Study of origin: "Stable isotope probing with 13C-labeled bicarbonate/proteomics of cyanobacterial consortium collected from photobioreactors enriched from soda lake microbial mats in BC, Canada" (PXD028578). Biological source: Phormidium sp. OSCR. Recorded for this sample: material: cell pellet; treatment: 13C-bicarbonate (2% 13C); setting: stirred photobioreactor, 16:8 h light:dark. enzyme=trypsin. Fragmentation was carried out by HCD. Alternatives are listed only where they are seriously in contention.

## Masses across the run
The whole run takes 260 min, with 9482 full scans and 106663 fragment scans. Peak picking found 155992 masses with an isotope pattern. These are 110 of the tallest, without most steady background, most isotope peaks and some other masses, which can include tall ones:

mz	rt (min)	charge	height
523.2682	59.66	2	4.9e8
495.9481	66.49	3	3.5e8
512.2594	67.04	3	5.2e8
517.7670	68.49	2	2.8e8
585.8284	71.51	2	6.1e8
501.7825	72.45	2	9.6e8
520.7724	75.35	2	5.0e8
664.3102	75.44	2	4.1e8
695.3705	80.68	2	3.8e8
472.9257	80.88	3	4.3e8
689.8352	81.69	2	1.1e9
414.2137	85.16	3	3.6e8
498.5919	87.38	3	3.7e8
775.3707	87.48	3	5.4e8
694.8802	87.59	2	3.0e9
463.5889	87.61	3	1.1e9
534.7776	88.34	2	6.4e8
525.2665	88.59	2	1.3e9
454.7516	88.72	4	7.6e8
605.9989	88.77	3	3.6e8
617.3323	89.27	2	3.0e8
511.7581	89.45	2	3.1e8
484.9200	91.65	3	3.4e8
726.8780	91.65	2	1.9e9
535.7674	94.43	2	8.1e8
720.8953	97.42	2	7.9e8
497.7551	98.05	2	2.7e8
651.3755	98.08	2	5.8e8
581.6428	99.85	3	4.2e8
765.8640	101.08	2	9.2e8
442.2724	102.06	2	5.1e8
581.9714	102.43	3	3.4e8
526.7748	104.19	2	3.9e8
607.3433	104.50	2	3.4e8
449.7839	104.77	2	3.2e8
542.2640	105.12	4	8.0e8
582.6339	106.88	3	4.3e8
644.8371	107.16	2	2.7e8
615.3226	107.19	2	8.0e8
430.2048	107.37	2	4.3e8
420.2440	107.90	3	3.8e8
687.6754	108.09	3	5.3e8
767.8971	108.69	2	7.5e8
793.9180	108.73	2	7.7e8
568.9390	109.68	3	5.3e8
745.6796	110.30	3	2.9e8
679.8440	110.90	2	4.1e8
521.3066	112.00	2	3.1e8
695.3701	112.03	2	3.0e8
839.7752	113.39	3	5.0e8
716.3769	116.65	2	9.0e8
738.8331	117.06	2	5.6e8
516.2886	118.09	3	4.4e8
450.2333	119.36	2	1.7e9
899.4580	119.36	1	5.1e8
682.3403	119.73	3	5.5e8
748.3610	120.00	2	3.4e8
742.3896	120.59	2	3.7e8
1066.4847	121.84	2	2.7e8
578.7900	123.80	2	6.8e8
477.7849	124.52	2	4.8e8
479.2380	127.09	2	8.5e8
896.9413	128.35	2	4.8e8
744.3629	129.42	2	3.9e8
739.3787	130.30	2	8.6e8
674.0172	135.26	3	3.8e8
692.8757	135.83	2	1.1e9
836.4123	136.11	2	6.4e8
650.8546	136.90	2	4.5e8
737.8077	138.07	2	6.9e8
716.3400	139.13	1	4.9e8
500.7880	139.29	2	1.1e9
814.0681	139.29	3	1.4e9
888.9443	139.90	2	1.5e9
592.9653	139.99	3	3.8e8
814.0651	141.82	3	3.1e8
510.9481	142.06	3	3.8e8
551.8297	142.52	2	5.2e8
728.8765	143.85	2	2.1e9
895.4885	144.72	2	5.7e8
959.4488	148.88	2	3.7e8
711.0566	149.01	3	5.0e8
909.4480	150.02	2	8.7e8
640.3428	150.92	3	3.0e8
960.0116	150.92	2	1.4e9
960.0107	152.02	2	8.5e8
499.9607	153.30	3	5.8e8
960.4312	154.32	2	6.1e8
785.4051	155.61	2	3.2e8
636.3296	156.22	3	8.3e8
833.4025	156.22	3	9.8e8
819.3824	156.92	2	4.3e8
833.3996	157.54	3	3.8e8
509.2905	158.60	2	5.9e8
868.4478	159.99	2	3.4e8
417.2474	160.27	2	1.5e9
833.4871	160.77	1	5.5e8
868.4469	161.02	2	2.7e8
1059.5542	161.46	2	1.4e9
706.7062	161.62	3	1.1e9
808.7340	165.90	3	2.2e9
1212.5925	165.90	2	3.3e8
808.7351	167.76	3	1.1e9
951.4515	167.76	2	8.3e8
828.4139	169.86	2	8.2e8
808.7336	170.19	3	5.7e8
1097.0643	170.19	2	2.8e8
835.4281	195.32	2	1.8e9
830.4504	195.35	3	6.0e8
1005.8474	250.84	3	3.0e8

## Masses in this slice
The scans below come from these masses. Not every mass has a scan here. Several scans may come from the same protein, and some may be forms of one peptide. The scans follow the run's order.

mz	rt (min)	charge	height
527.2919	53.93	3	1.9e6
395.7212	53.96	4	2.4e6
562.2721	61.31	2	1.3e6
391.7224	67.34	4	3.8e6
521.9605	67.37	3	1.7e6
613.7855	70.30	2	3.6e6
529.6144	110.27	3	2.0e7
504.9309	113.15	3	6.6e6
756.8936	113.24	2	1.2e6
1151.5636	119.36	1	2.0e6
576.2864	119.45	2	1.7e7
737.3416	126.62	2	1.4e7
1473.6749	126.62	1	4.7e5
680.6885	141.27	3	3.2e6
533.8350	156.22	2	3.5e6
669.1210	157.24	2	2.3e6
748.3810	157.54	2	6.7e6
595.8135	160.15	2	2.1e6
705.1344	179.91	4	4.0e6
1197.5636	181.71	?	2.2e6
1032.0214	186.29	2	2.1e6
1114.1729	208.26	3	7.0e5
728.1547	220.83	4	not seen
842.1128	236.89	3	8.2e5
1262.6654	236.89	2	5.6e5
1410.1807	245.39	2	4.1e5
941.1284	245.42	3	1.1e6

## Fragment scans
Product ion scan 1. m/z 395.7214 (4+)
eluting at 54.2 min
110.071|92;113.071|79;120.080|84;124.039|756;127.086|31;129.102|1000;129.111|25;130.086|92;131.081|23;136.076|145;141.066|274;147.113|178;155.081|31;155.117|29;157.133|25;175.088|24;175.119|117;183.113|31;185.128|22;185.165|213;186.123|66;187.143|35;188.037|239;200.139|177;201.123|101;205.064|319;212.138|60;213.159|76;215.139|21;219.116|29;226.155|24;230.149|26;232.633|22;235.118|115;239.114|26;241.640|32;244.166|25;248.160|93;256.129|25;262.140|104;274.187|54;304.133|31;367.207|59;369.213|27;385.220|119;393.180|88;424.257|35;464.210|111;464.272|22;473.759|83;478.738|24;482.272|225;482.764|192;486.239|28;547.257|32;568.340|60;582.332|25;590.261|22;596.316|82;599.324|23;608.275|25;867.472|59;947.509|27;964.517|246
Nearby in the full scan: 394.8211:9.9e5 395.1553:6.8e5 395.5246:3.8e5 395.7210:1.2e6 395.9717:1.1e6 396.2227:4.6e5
Match: GM(ox)VLAKPGTINPHTK
Certainty: secure
Peak labels:
129.102 → y1-H2O
205.064 → b2
141.066 → b2-CH4SO
964.517 → y9
482.272 → y4
482.764 → y9 2+
147.113 → y1
385.220 → y3
248.160 → y2
110.071 → imm H
130.086 → y1-NH3
473.759 → y9-H2O 2+
596.316 → y5
367.207 → y3-H2O
867.472 → y8
424.257 → b5-CH4SO
241.640 → y4 2+
304.133 → b3
369.213 → internal PGTI
230.149 → y2-H2O
256.129 → internal PGT
582.332 → y11 2+
599.324 → b6-NH3
232.633 → y4-H2O 2+

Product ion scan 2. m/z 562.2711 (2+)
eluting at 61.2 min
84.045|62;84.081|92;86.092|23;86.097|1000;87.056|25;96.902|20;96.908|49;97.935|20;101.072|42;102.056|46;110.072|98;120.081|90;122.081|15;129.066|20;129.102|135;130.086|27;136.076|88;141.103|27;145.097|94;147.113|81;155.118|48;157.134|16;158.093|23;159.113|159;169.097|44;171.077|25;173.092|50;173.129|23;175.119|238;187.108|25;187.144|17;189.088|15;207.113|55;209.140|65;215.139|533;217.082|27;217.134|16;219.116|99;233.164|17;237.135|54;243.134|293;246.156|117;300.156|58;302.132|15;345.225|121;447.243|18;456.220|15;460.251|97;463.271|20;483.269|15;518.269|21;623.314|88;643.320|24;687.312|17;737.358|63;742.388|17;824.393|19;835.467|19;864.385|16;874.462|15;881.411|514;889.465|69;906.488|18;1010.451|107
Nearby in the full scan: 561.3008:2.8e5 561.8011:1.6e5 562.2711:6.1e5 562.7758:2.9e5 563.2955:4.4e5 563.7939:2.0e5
Match: IEGSNYDVAR
Certainty: secure
Peak labels:
86.097 → imm L/I
215.139 → a2
881.411 → y8
243.134 → b2
175.119 → y1
345.225 → y3
246.156 → y2
1010.451 → y9
460.251 → y4
623.314 → y5
136.076 → imm Y
737.358 → y6
84.045 → imm E-H2O
300.156 → b3
102.056 → imm E
87.056 → imm N
158.093 → y1-NH3
824.393 → y7
864.385 → y8-NH3

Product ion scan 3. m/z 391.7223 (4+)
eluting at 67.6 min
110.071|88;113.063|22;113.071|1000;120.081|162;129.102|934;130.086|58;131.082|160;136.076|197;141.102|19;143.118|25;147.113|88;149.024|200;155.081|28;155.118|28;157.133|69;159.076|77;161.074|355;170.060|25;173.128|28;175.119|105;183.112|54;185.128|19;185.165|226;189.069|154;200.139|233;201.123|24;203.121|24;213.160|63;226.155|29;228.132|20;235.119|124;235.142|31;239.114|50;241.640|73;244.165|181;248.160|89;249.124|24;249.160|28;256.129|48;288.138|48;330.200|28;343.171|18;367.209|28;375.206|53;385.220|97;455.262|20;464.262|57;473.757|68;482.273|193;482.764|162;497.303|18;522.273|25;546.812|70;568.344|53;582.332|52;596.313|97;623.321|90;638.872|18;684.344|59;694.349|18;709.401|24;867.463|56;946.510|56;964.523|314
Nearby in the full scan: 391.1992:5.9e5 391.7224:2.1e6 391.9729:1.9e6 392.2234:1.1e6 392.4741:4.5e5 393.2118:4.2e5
Relative to scan 1, this peptide measures about 16.00 Da lighter. The peaks in common include that scan's y3, y4, y4 2+, y5, y8, y9, y9 2+ and y11 2+. Moved by the same mass: that scan's b2 to 189.069, b3 to 288.138.
Match: GMVLAKPGTINPHTK
Certainty: secure
Peak labels:
129.102 → y1-H2O
161.074 → a2
964.523 → y9
482.273 → y4
482.764 → y9 2+
189.069 → b2
385.220 → y3
596.313 → y5
248.160 → y2
110.071 → imm H
147.113 → y1
241.640 → y4 2+
546.812 → y10 2+
473.757 → y9-H2O 2+
130.086 → y1-NH3
464.262 → y4-H2O
946.510 → y9-H2O
867.463 → y8
582.332 → y11 2+
256.129 → internal PGT
288.138 → b3
367.209 → y3-H2O
709.401 → y6
638.872 → y12 2+

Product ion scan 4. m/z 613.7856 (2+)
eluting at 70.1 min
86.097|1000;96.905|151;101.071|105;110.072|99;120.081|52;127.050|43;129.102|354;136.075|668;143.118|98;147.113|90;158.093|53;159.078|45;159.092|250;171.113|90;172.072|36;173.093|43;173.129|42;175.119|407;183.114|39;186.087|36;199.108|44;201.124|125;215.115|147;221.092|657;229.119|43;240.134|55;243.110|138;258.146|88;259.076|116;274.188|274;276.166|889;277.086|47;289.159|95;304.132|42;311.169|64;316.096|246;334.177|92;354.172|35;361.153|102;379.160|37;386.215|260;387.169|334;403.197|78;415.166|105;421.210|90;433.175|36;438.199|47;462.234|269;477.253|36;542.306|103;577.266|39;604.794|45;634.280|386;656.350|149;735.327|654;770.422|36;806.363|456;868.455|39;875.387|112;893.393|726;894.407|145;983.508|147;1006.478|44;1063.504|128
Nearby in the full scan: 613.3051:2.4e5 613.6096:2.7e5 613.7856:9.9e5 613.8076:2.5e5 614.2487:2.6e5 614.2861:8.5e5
Match: YGLSATGDADTR
Certainty: secure
Peak labels:
86.097 → imm L/I
276.166 → y2
893.393 → y9
136.075 → imm Y
221.092 → b2
735.327 → y7
806.363 → y8
175.119 → y1
634.280 → y6
462.234 → y4
1063.504 → y11
201.124 → internal LS
875.387 → y9-H2O
143.118 → internal GL-CO
334.177 → b3
171.113 → internal GL
421.210 → b4
258.146 → internal GLS
403.197 → b4-H2O
240.134 → internal GLS-H2O
158.093 → y1-NH3
438.199 → y9-H2O 2+
159.078 → internal SA
1006.478 → y10
173.093 → internal AT
173.129 → internal LS-CO
183.114 → internal LS-H2O
577.266 → y5

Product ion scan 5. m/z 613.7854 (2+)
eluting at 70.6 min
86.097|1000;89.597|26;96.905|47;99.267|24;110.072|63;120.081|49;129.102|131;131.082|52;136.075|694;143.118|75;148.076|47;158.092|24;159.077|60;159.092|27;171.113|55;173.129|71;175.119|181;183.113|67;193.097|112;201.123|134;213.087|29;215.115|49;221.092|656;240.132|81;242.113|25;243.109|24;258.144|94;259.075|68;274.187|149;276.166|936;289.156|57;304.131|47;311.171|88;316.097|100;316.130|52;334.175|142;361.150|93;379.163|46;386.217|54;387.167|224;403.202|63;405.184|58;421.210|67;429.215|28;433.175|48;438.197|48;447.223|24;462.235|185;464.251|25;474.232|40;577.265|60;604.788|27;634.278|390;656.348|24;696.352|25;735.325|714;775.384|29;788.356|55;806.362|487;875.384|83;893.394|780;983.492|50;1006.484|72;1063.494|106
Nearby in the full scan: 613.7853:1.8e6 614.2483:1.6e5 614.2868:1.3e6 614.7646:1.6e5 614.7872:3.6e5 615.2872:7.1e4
Same precursor as scan 4. Recurring here: that scan's y1, y2, y6, y7, y8, y9, y10 and y11.
Match: YGLSATGDADTR
Certainty: secure
Peak labels:
86.097 → imm L/I
276.166 → y2
893.394 → y9
735.325 → y7
136.075 → imm Y
221.092 → b2
806.362 → y8
634.278 → y6
175.119 → y1
334.175 → b3
201.123 → internal LS
193.097 → a2
1063.494 → y11
258.144 → internal GLS
875.384 → y9-H2O
240.132 → internal GLS-H2O
143.118 → internal GL-CO
1006.484 → y10
173.129 → internal LS-CO
183.113 → internal LS-H2O
421.210 → b4
403.202 → b4-H2O
159.077 → internal SA
171.113 → internal GL
788.356 → y8-H2O
131.082 → internal SA-CO
438.197 → y9-H2O 2+
474.232 → b5-H2O
158.092 → y1-NH3

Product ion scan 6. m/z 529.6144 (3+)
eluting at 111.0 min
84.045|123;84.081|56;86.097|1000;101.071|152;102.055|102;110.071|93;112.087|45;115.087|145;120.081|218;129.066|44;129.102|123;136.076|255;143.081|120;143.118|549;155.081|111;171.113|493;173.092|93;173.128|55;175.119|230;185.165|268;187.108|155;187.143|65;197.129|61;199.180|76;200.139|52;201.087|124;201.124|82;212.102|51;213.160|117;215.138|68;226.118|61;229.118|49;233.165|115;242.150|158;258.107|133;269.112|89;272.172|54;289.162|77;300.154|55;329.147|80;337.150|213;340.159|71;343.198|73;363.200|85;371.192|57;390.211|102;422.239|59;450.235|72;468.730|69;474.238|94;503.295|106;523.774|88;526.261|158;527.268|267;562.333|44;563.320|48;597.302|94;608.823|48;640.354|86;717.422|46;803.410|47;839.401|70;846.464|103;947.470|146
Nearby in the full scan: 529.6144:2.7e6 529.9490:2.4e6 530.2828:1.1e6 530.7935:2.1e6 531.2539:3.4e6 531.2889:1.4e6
Match: VAAEGLVGSYIHTGGR
Certainty: secure
Peak labels:
86.097 → imm L/I
143.118 → a2
171.113 → b2
185.165 → internal LV-CO
527.268 → y5
136.076 → imm Y
175.119 → y1
242.150 → b3
947.470 → b10
115.087 → internal AA-CO
258.107 → internal AEG
201.087 → internal AE
84.045 → imm E-H2O
143.081 → internal AA
213.160 → internal LV
390.211 → y4
102.055 → imm E
474.238 → y9 2+
173.092 → internal AE-CO
110.071 → imm H
523.774 → y10 2+
329.147 → internal AAEG
289.162 → y3
343.198 → a4
371.192 → b4
300.154 → internal EGL
608.823 → y12 2+
803.410 → y7
112.087 → imm R-NH3

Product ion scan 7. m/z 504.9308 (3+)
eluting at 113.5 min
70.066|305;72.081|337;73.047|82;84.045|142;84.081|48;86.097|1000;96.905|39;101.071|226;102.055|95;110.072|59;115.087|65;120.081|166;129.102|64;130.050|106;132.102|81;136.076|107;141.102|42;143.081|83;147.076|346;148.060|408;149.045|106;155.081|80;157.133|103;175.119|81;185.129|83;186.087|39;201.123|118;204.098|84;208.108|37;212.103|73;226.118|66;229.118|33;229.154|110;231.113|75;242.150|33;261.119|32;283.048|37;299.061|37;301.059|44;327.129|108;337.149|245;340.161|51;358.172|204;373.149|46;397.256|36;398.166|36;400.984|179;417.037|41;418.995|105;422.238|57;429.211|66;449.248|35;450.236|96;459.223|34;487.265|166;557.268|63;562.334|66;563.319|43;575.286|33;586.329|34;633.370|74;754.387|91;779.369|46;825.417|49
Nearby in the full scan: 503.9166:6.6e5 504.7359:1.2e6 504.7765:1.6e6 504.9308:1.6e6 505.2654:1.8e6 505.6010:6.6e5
Match: QFDIALAGGQDHLK
Certainty: probable
Peak labels:
86.097 → imm L/I
101.071 → a1
120.081 → imm F
84.045 → imm Q-NH3
754.387 → y7
129.102 → y1-H2O
557.268 → b5-H2O
110.072 → imm H
825.417 → y8
84.081 → imm K-NH3
373.149 → b3-H2O
186.087 → internal AGG
397.256 → y3
575.286 → b5
242.150 → internal LAG

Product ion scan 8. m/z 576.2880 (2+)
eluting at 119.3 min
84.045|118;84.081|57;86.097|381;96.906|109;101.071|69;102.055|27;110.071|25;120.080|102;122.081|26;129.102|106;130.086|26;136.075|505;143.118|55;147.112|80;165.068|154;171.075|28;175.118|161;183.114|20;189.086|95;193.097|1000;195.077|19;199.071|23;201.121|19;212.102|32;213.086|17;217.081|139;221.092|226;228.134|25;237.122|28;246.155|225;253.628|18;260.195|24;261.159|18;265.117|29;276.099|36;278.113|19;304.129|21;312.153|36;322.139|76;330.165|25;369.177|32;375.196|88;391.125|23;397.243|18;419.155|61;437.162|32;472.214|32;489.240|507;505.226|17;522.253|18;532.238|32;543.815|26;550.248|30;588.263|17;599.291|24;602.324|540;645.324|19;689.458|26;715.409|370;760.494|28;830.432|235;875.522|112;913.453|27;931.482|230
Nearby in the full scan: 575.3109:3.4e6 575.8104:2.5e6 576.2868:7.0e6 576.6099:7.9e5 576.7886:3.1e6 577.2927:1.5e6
Match: GYTDLLNEAR
Certainty: secure
Peak labels:
193.097 → a2
602.324 → y5
489.240 → y4
136.075 → imm Y
86.097 → imm L/I
715.409 → y6
830.432 → y7
931.482 → y8
221.092 → b2
246.155 → y2
175.118 → y1
217.081 → internal TD
84.045 → imm E-H2O
189.086 → internal TD-CO
375.196 → y3
322.139 → b3
419.155 → b4-H2O
312.153 → internal TDL-H2O
472.214 → y4-NH3
437.162 → b4
532.238 → b5-H2O
550.248 → b5
265.117 → internal YT
237.122 → internal YT-CO
102.055 → imm E
330.165 → internal TDL
228.134 → internal LN
199.071 → internal TD-H2O
304.129 → b3-H2O
645.324 → b6-H2O
522.253 → a5

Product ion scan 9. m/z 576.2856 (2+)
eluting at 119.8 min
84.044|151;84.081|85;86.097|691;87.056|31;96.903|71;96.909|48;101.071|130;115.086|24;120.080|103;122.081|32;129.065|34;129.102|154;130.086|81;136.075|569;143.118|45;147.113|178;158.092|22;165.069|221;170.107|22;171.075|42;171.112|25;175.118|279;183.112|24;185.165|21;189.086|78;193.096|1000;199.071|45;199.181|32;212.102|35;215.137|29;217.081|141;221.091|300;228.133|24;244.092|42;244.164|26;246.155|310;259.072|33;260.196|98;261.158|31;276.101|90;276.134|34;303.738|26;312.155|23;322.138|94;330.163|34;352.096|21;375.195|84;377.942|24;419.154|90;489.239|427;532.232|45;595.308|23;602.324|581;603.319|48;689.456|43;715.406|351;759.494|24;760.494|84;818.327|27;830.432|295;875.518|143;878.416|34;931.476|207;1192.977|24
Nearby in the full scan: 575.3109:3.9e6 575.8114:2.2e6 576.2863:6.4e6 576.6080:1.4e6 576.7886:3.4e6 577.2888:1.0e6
Same precursor as scan 8. Shared peaks include scan 8's y1, y2, y3, y4, y5, y6, y7 and y8.
Match: GYTDLLNEAR
Certainty: secure
Peak labels:
193.096 → a2
86.097 → imm L/I
602.324 → y5
136.075 → imm Y
489.239 → y4
715.406 → y6
246.155 → y2
221.091 → b2
830.432 → y7
175.118 → y1
931.476 → y8
84.044 → imm E-H2O
217.081 → internal TD
322.138 → b3
419.154 → b4-H2O
375.195 → y3
189.086 → internal TD-CO
199.071 → internal TD-H2O
532.232 → b5-H2O
244.092 → internal NE
330.163 → internal TDL
87.056 → imm N
228.133 → internal LN
312.155 → internal TDL-H2O
158.092 → y1-NH3

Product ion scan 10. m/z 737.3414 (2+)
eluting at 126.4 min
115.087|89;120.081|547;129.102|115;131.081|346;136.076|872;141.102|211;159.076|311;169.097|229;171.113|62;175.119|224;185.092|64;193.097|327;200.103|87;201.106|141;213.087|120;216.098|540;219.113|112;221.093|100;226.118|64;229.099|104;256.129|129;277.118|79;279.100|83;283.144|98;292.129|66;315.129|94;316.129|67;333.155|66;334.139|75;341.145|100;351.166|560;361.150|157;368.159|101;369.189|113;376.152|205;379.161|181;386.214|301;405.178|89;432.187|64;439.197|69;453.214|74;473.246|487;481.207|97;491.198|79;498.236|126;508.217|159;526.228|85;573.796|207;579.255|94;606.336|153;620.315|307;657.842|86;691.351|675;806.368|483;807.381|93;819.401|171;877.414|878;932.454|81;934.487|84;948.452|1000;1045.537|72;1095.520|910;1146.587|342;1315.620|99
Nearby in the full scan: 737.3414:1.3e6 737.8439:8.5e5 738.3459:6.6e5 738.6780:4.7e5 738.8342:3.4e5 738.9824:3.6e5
Match: SAGYFAADAFSPNR
Certainty: secure
Peak labels:
948.452 → y9
1095.520 → y10
877.414 → y8
136.076 → imm Y
691.351 → y6
351.166 → a4
120.081 → imm F
216.098 → b3
473.246 → y4
131.081 → a2
193.097 → internal GY-CO
159.076 → b2
620.315 → y5
386.214 → y3
175.119 → y1
379.161 → b4
508.217 → b5-H2O
361.150 → b4-H2O
498.236 → a5
369.189 → y3-NH3
219.113 → internal FA
368.159 → internal GYF
221.093 → internal GY
579.255 → b6-H2O
405.178 → internal FAAD
526.228 → b5
334.139 → internal DAF
453.214 → internal YFAA
439.197 → internal AGYF
292.129 → internal AGY
185.092 → internal SP

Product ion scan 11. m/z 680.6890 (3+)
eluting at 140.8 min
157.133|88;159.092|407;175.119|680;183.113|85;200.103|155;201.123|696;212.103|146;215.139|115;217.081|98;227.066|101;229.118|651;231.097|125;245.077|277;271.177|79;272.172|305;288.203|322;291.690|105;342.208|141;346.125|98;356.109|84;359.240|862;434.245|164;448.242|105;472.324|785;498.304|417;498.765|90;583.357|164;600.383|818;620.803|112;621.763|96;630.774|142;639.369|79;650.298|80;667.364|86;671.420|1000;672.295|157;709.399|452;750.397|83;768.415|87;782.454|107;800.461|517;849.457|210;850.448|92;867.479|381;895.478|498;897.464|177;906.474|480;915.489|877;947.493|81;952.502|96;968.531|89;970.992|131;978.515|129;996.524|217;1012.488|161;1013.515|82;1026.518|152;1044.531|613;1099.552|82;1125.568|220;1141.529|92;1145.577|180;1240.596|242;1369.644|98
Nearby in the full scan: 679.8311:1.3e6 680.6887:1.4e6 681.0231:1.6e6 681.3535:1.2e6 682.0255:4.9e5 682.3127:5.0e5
Match: unidentified

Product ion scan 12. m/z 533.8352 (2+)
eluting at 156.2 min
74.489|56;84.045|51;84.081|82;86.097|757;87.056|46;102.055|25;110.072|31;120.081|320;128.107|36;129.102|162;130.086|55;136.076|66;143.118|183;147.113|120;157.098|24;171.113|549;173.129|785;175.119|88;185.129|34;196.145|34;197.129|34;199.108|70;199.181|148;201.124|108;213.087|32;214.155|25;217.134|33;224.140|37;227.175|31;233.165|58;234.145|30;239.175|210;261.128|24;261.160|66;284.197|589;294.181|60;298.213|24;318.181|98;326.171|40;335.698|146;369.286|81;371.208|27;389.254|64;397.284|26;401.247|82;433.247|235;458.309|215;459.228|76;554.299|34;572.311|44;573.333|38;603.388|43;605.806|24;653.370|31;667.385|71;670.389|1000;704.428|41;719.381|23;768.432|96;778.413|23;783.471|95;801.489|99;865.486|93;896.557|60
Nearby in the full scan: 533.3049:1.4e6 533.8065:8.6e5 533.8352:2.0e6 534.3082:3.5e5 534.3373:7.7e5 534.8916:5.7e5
Match: VALIPDIVAR
Certainty: secure
Peak labels:
670.389 → y6
86.097 → imm L/I
284.197 → b3
171.113 → b2
458.309 → y4
143.118 → a2
199.181 → internal LI-CO
335.698 → y6 2+
783.471 → y7
175.119 → y1
369.286 → a4
896.557 → y8
704.428 → b7-H2O
326.171 → internal IPD
573.333 → y5
185.129 → internal AL
213.087 → internal PD
227.175 → internal LI
397.284 → b4
298.213 → internal ALI
Another precursor seems to contribute: SIPTLM(ox)IFK [z=2] - y1 147.113, b2 201.124, y2 294.181, y4 554.299, y5 667.385, y6 768.432, y7 865.486

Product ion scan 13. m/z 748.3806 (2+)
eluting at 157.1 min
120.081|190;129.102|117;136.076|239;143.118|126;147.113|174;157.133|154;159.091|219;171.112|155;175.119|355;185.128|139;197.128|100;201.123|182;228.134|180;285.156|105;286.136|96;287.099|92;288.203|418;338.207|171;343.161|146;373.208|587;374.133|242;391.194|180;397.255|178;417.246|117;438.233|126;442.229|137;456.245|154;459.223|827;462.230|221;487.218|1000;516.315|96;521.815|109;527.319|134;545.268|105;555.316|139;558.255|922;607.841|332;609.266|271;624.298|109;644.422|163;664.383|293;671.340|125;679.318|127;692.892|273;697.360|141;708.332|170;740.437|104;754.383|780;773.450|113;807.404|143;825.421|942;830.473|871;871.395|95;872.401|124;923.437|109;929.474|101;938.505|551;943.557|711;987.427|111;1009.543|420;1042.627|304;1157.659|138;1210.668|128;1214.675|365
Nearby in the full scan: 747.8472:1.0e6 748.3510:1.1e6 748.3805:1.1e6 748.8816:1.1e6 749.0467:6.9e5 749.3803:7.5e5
Against scan 7, the neutral mass is about 17.02 Da lighter. The peaks in common include that scan's y3, y7 and y8. Moved by the same mass: that scan's b5 to 558.255.
Match: (pyro)-QFDIALAGGQDHLK
Certainty: secure
Peak labels:
487.218 → b4
825.421 → y8
558.255 → b5
459.223 → a4
754.383 → y7
938.505 → y9
1009.543 → y10
374.133 → b3
120.081 → imm F
397.255 → y3
147.113 → y1
807.404 → y8-H2O
697.360 → y6
671.340 → b6
129.102 → y1-H2O

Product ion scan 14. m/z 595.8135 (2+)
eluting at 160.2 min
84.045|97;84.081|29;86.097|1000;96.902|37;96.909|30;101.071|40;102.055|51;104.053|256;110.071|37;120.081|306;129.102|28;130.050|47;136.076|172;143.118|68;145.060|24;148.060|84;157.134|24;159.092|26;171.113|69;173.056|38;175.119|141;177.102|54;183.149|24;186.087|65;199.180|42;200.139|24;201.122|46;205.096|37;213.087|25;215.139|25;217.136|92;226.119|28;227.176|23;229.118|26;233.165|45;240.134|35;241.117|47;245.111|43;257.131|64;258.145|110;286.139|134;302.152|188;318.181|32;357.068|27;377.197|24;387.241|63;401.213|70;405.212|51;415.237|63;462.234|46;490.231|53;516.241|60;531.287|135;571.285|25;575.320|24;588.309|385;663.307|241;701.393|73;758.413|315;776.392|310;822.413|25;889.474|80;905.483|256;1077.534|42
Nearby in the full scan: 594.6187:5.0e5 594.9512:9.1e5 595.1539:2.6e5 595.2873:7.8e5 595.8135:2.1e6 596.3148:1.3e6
Match: LGMILFDRPE
Certainty: secure
Peak labels:
86.097 → imm L/I
776.392 → y6
120.081 → imm F
104.053 → imm M
663.307 → y5
302.152 → b3
84.045 → imm E-H2O
148.060 → y1
889.474 → y7
401.213 → y3
171.113 → b2
143.118 → a2
387.241 → a4
415.237 → b4
516.241 → y4
102.055 → imm E
130.050 → y1-H2O
245.111 → y2
199.180 → internal IL-CO
1077.534 → y9
227.176 → internal IL

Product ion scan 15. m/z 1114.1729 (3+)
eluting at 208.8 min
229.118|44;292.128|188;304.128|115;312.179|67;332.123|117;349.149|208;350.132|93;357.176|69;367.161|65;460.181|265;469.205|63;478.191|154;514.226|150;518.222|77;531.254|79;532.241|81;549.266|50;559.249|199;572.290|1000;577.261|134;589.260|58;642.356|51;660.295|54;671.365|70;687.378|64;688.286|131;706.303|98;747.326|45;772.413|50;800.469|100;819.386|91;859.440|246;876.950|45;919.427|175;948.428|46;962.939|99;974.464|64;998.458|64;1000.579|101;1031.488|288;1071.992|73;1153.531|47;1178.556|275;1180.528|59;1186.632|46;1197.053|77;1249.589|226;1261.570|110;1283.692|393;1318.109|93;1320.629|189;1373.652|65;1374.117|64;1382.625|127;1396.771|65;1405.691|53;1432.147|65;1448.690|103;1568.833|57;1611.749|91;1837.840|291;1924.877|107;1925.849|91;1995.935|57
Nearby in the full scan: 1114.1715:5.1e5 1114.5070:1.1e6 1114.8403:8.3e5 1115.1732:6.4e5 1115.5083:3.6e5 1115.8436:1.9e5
Match: none found

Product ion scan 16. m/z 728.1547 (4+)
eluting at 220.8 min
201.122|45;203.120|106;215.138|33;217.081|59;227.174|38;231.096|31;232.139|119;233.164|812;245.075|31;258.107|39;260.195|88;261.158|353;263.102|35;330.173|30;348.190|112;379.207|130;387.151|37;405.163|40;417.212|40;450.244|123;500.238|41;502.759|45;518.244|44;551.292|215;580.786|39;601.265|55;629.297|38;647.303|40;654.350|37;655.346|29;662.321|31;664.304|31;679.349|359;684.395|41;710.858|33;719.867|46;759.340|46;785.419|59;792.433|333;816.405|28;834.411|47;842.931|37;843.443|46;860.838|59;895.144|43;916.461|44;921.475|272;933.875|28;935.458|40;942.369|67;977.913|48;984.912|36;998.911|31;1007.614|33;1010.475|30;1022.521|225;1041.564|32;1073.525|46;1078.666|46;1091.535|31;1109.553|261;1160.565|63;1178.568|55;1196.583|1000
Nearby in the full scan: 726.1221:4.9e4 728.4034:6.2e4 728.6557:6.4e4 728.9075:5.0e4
Match: no confident match

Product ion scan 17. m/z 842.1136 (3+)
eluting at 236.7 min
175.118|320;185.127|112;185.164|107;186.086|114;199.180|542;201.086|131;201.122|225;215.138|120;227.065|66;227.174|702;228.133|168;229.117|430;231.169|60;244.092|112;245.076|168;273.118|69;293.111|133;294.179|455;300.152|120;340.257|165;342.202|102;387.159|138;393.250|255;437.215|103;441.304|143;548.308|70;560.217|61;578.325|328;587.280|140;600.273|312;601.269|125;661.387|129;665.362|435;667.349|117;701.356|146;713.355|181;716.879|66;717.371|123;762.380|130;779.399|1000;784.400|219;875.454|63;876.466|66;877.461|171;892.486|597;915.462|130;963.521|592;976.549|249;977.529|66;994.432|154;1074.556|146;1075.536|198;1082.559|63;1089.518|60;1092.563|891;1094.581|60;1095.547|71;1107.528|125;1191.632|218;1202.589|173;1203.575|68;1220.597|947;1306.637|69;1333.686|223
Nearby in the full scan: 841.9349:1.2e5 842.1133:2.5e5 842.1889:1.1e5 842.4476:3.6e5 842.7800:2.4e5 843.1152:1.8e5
Match: ILLTGYTDVEDLVEAINSGQVFK
Certainty: secure
Source protein: Protein serine/threonine phosphatase with GAF(S) sensor(S) (Osc7112_3385, K9VI32, Phormidium nigroviride)
Peak labels:
779.399 → y7
1220.597 → b11
1092.563 → y10
227.174 → b2
892.486 → y8
963.521 → y9
199.180 → a2
294.179 → y2
665.362 → y6
229.117 → internal VE
578.325 → y5
393.250 → y3
201.122 → internal VE-CO
1333.686 → b12
1191.632 → y11
1075.536 → y10-NH3
1202.589 → b11-H2O
877.461 → b8
228.133 → internal IN
245.076 → internal ED
340.257 → b3
1074.556 → y10-H2O
441.304 → b4
387.159 → internal NSGQ
201.086 → internal EA
762.380 → y7-NH3
661.387 → b6
300.152 → internal VEA
215.138 → internal LT
186.086 → internal GQ
185.127 → internal AI
342.202 → internal LVE
273.118 → internal SGQ
227.065 → internal ED-H2O
875.454 → y8-NH3

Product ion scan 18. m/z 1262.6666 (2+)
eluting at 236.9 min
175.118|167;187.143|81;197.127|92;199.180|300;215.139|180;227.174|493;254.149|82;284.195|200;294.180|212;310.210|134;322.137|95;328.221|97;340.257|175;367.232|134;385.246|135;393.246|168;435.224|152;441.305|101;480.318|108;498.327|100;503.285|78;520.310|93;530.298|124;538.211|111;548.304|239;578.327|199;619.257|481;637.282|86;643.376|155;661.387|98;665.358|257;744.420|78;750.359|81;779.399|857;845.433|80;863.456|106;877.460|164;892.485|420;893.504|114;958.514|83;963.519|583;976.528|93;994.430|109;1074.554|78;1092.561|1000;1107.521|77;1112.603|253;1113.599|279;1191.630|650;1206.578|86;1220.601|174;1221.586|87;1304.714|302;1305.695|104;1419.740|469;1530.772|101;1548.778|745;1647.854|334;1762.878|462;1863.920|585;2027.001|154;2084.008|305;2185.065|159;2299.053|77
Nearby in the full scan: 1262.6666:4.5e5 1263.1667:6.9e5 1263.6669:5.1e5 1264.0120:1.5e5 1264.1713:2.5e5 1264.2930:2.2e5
Same neutral mass as scan 17, at another charge and at about the same time. Recurring here: that scan's y3, y5, y6, y7, y8, y9, y10 and y11.
Match: ILLTGYTDVEDLVEAINSGQVFK
Certainty: secure
Source protein: Protein serine/threonine phosphatase with GAF(S) sensor(S) (Osc7112_3385, K9VI32, Phormidium nigroviride)
Peak labels:
1092.561 → y10
779.399 → y7
1548.778 → y14
1191.630 → y11
1863.920 → y17
963.519 → y9
227.174 → b2
1419.740 → y13
1762.878 → y16
892.485 → y8
1647.854 → y15
2084.008 → y19
1304.714 → y12
199.180 → a2
665.358 → y6
294.180 → y2
578.327 → y5
215.139 → internal LT
340.257 → b3
1220.601 → b11
393.246 → y3
877.460 → b8
2185.065 → y20
643.376 → b6-H2O
2027.001 → y18
435.224 → internal LTGY
310.210 → internal LLT-H2O
480.318 → b5-H2O
1530.772 → y14-H2O
441.305 → b4
498.327 → b5
661.387 → b6
328.221 → internal LLT
322.137 → internal TGY
976.528 → b9
197.127 → internal LT-H2O
958.514 → b9-H2O
187.143 → internal LT-CO
1074.554 → y10-H2O
744.420 → b7-H2O

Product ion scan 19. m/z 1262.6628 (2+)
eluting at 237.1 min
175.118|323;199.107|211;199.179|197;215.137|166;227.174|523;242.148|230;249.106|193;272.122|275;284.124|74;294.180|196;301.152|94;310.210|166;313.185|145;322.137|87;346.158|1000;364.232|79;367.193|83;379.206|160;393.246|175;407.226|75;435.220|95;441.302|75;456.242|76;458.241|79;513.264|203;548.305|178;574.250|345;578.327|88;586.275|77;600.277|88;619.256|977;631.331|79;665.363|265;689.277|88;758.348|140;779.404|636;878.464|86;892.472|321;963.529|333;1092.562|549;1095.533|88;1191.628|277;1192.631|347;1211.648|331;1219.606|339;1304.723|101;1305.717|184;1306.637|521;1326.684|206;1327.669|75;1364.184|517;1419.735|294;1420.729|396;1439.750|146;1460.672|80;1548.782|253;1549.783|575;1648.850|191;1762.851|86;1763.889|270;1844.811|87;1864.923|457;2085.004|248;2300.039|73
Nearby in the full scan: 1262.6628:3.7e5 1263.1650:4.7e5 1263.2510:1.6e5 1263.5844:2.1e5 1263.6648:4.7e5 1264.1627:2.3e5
Same precursor as scan 18 and at about the same time. Recurring here: that scan's y8, y9, y10, y11, y12, y13, y14 and y16.
Match: ILLTGYTDVEDLVEAINSGQVFK
Certainty: secure
Source protein: Protein serine/threonine phosphatase with GAF(S) sensor(S) (Osc7112_3385, K9VI32, Phormidium nigroviride)
Peak labels:
779.404 → y7
1092.562 → y10
227.174 → b2
1420.729 → y13 isotope
1192.631 → y11 isotope
963.529 → y9
892.472 → y8
1419.735 → y13
1191.628 → y11
665.363 → y6
1548.782 → y14
199.179 → a2
294.180 → y2
393.246 → y3
1304.723 → y12
435.220 → internal LTGY
578.327 → y5
322.137 → internal TGY
1762.851 → y16
441.302 → b4

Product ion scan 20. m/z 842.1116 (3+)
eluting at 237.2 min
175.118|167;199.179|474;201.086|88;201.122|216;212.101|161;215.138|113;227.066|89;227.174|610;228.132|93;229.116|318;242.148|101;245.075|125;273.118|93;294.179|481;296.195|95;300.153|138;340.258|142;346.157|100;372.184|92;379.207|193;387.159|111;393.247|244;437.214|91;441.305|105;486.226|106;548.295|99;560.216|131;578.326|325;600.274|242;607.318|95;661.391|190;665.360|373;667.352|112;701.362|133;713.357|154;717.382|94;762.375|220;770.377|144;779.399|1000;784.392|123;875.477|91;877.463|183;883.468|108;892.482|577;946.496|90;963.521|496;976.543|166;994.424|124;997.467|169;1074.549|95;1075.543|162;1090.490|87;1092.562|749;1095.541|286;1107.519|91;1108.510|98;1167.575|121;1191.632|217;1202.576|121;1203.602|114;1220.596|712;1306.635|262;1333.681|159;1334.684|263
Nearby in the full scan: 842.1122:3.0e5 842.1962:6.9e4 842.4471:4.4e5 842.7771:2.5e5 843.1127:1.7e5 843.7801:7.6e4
The same neutral mass as scan 19, at another charge and at about the same time. Recurring here: scan 19's y3, y5, y6, y7, y8, y9, y10 and y11.
Match: ILLTGYTDVEDLVEAINSGQVFK
Certainty: secure
Source protein: Protein serine/threonine phosphatase with GAF(S) sensor(S) (Osc7112_3385, K9VI32, Phormidium nigroviride)
Peak labels:
779.399 → y7
1092.562 → y10
1220.596 → b11
227.174 → b2
892.482 → y8
963.521 → y9
294.179 → y2
199.179 → a2
665.360 → y6
578.326 → y5
229.116 → internal VE
393.247 → y3
762.375 → y7-NH3
1191.632 → y11
201.122 → internal VE-CO
661.391 → b6
877.463 → b8
1075.543 → y10-NH3
1333.681 → b12
340.258 → b3
300.153 → internal VEA
701.362 → y13-H2O 2+
245.075 → internal ED
215.138 → internal LT
387.159 → internal NSGQ
441.305 → b4
1074.549 → y10-H2O
273.118 → internal SGQ
228.132 → internal IN
372.184 → internal INSG
946.496 → y9-NH3
227.066 → internal ED-H2O
201.086 → internal EA

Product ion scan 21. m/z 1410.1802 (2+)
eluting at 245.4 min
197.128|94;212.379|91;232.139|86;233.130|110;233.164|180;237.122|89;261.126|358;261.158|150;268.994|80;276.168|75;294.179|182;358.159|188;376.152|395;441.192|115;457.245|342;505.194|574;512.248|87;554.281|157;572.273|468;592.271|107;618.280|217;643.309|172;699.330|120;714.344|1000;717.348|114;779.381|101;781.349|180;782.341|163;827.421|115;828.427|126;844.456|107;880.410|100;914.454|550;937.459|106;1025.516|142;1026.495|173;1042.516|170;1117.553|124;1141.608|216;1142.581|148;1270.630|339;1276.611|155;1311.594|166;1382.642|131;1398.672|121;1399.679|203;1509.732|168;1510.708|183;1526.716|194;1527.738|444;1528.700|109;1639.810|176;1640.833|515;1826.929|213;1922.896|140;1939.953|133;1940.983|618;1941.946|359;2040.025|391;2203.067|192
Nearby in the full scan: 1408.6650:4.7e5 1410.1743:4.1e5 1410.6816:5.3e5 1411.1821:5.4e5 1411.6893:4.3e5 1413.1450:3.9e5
Match: M(ox)LDELYVNWLQQEVQSIAAN(deam)YFK
Certainty: secure
Peak labels:
714.344 → y6
505.194 → b4
914.454 → y8
572.273 → y4
376.152 → b3
261.126 → b2
457.245 → y3
1270.630 → y11
618.280 → b5
1399.679 → y12 isotope
358.159 → internal LDE
294.179 → y2
781.349 → b6
1639.810 → y14
643.309 → y5
1042.516 → y9
1509.732 → y13-NH3
554.281 → b5-CH4SO
1276.611 → b10-NH3
1922.896 → y16-NH3
1939.953 → y16
1398.672 → y12
827.421 → y7
717.348 → b6-CH4SO
233.130 → a2
880.410 → b7
197.128 → b2-CH4SO
276.168 → y2-H2O

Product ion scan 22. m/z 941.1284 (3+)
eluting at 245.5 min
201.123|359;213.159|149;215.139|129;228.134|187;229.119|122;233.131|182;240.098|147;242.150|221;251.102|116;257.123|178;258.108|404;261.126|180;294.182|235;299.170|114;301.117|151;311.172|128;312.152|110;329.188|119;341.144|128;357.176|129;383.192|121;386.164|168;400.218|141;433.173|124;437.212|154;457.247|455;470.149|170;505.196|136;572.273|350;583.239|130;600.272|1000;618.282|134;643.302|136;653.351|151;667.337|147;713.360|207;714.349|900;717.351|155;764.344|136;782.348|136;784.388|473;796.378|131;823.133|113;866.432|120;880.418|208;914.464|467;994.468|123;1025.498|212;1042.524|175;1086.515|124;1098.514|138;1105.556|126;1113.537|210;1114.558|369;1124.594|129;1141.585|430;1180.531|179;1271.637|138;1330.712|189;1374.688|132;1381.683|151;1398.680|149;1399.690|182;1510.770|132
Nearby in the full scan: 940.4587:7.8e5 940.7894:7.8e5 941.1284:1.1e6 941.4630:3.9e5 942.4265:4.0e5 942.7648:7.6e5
Match: M(ox)LDELYVNWLQQEVQSIAAN(deam)YFK selected as M+2
Certainty: favoured
Peak labels:
600.272 → b5-H2O
714.349 → y6
914.464 → y8
457.247 → y3
1141.585 → y10
258.108 → internal QE
201.123 → internal SI
572.273 → y4
294.182 → y2
242.150 → internal LQ
1025.498 → y9-NH3
880.418 → b7
228.134 → internal VQ
233.131 → a2
1399.690 → y12 isotope
261.126 → b2
1180.531 → b9
257.123 → internal QQ
1042.524 → y9
717.351 → b6-CH4SO
1381.683 → y12-NH3
1398.680 → y12
240.098 → internal QE-H2O
400.218 → internal QSIA
643.302 → y5
505.196 → b4
618.282 → b5
357.176 → internal QEV
994.468 → b8
229.119 → internal LD

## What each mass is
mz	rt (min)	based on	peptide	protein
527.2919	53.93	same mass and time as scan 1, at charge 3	GM(ox)VLAKPGTINPHTK	-
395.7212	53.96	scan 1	GM(ox)VLAKPGTINPHTK	-
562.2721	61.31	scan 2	IEGSNYDVAR	-
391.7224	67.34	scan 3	GMVLAKPGTINPHTK	-
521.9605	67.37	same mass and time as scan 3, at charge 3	GMVLAKPGTINPHTK	-
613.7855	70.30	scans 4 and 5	YGLSATGDADTR	-
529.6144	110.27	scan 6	VAAEGLVGSYIHTGGR	-
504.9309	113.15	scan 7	QFDIALAGGQDHLK	-
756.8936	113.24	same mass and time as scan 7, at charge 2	QFDIALAGGQDHLK	-
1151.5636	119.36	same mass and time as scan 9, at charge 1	GYTDLLNEAR	-
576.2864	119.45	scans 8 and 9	GYTDLLNEAR	-
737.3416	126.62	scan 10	SAGYFAADAFSPNR	-
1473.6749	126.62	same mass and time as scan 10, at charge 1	SAGYFAADAFSPNR	-
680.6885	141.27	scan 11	unlabelled	-
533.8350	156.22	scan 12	VALIPDIVAR	-
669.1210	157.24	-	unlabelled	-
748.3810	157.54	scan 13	(pyro)-QFDIALAGGQDHLK	-
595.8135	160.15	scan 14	LGMILFDRPE	-
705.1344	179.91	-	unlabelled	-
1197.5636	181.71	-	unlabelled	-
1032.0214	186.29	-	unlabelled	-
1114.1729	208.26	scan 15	unlabelled	-
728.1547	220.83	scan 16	unlabelled	-
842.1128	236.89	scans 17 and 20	ILLTGYTDVEDLVEAINSGQVFK	Protein serine/threonine phosphatase with GAF(S) sensor(S) (K9VI32)
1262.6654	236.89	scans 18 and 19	ILLTGYTDVEDLVEAINSGQVFK	Protein serine/threonine phosphatase with GAF(S) sensor(S) (K9VI32)
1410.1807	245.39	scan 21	M(ox)LDELYVNWLQQEVQSIAAN(deam)YFK	-
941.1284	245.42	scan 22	M(ox)LDELYVNWLQQEVQSIAAN(deam)YFK selected as M+2 (uncertain)	-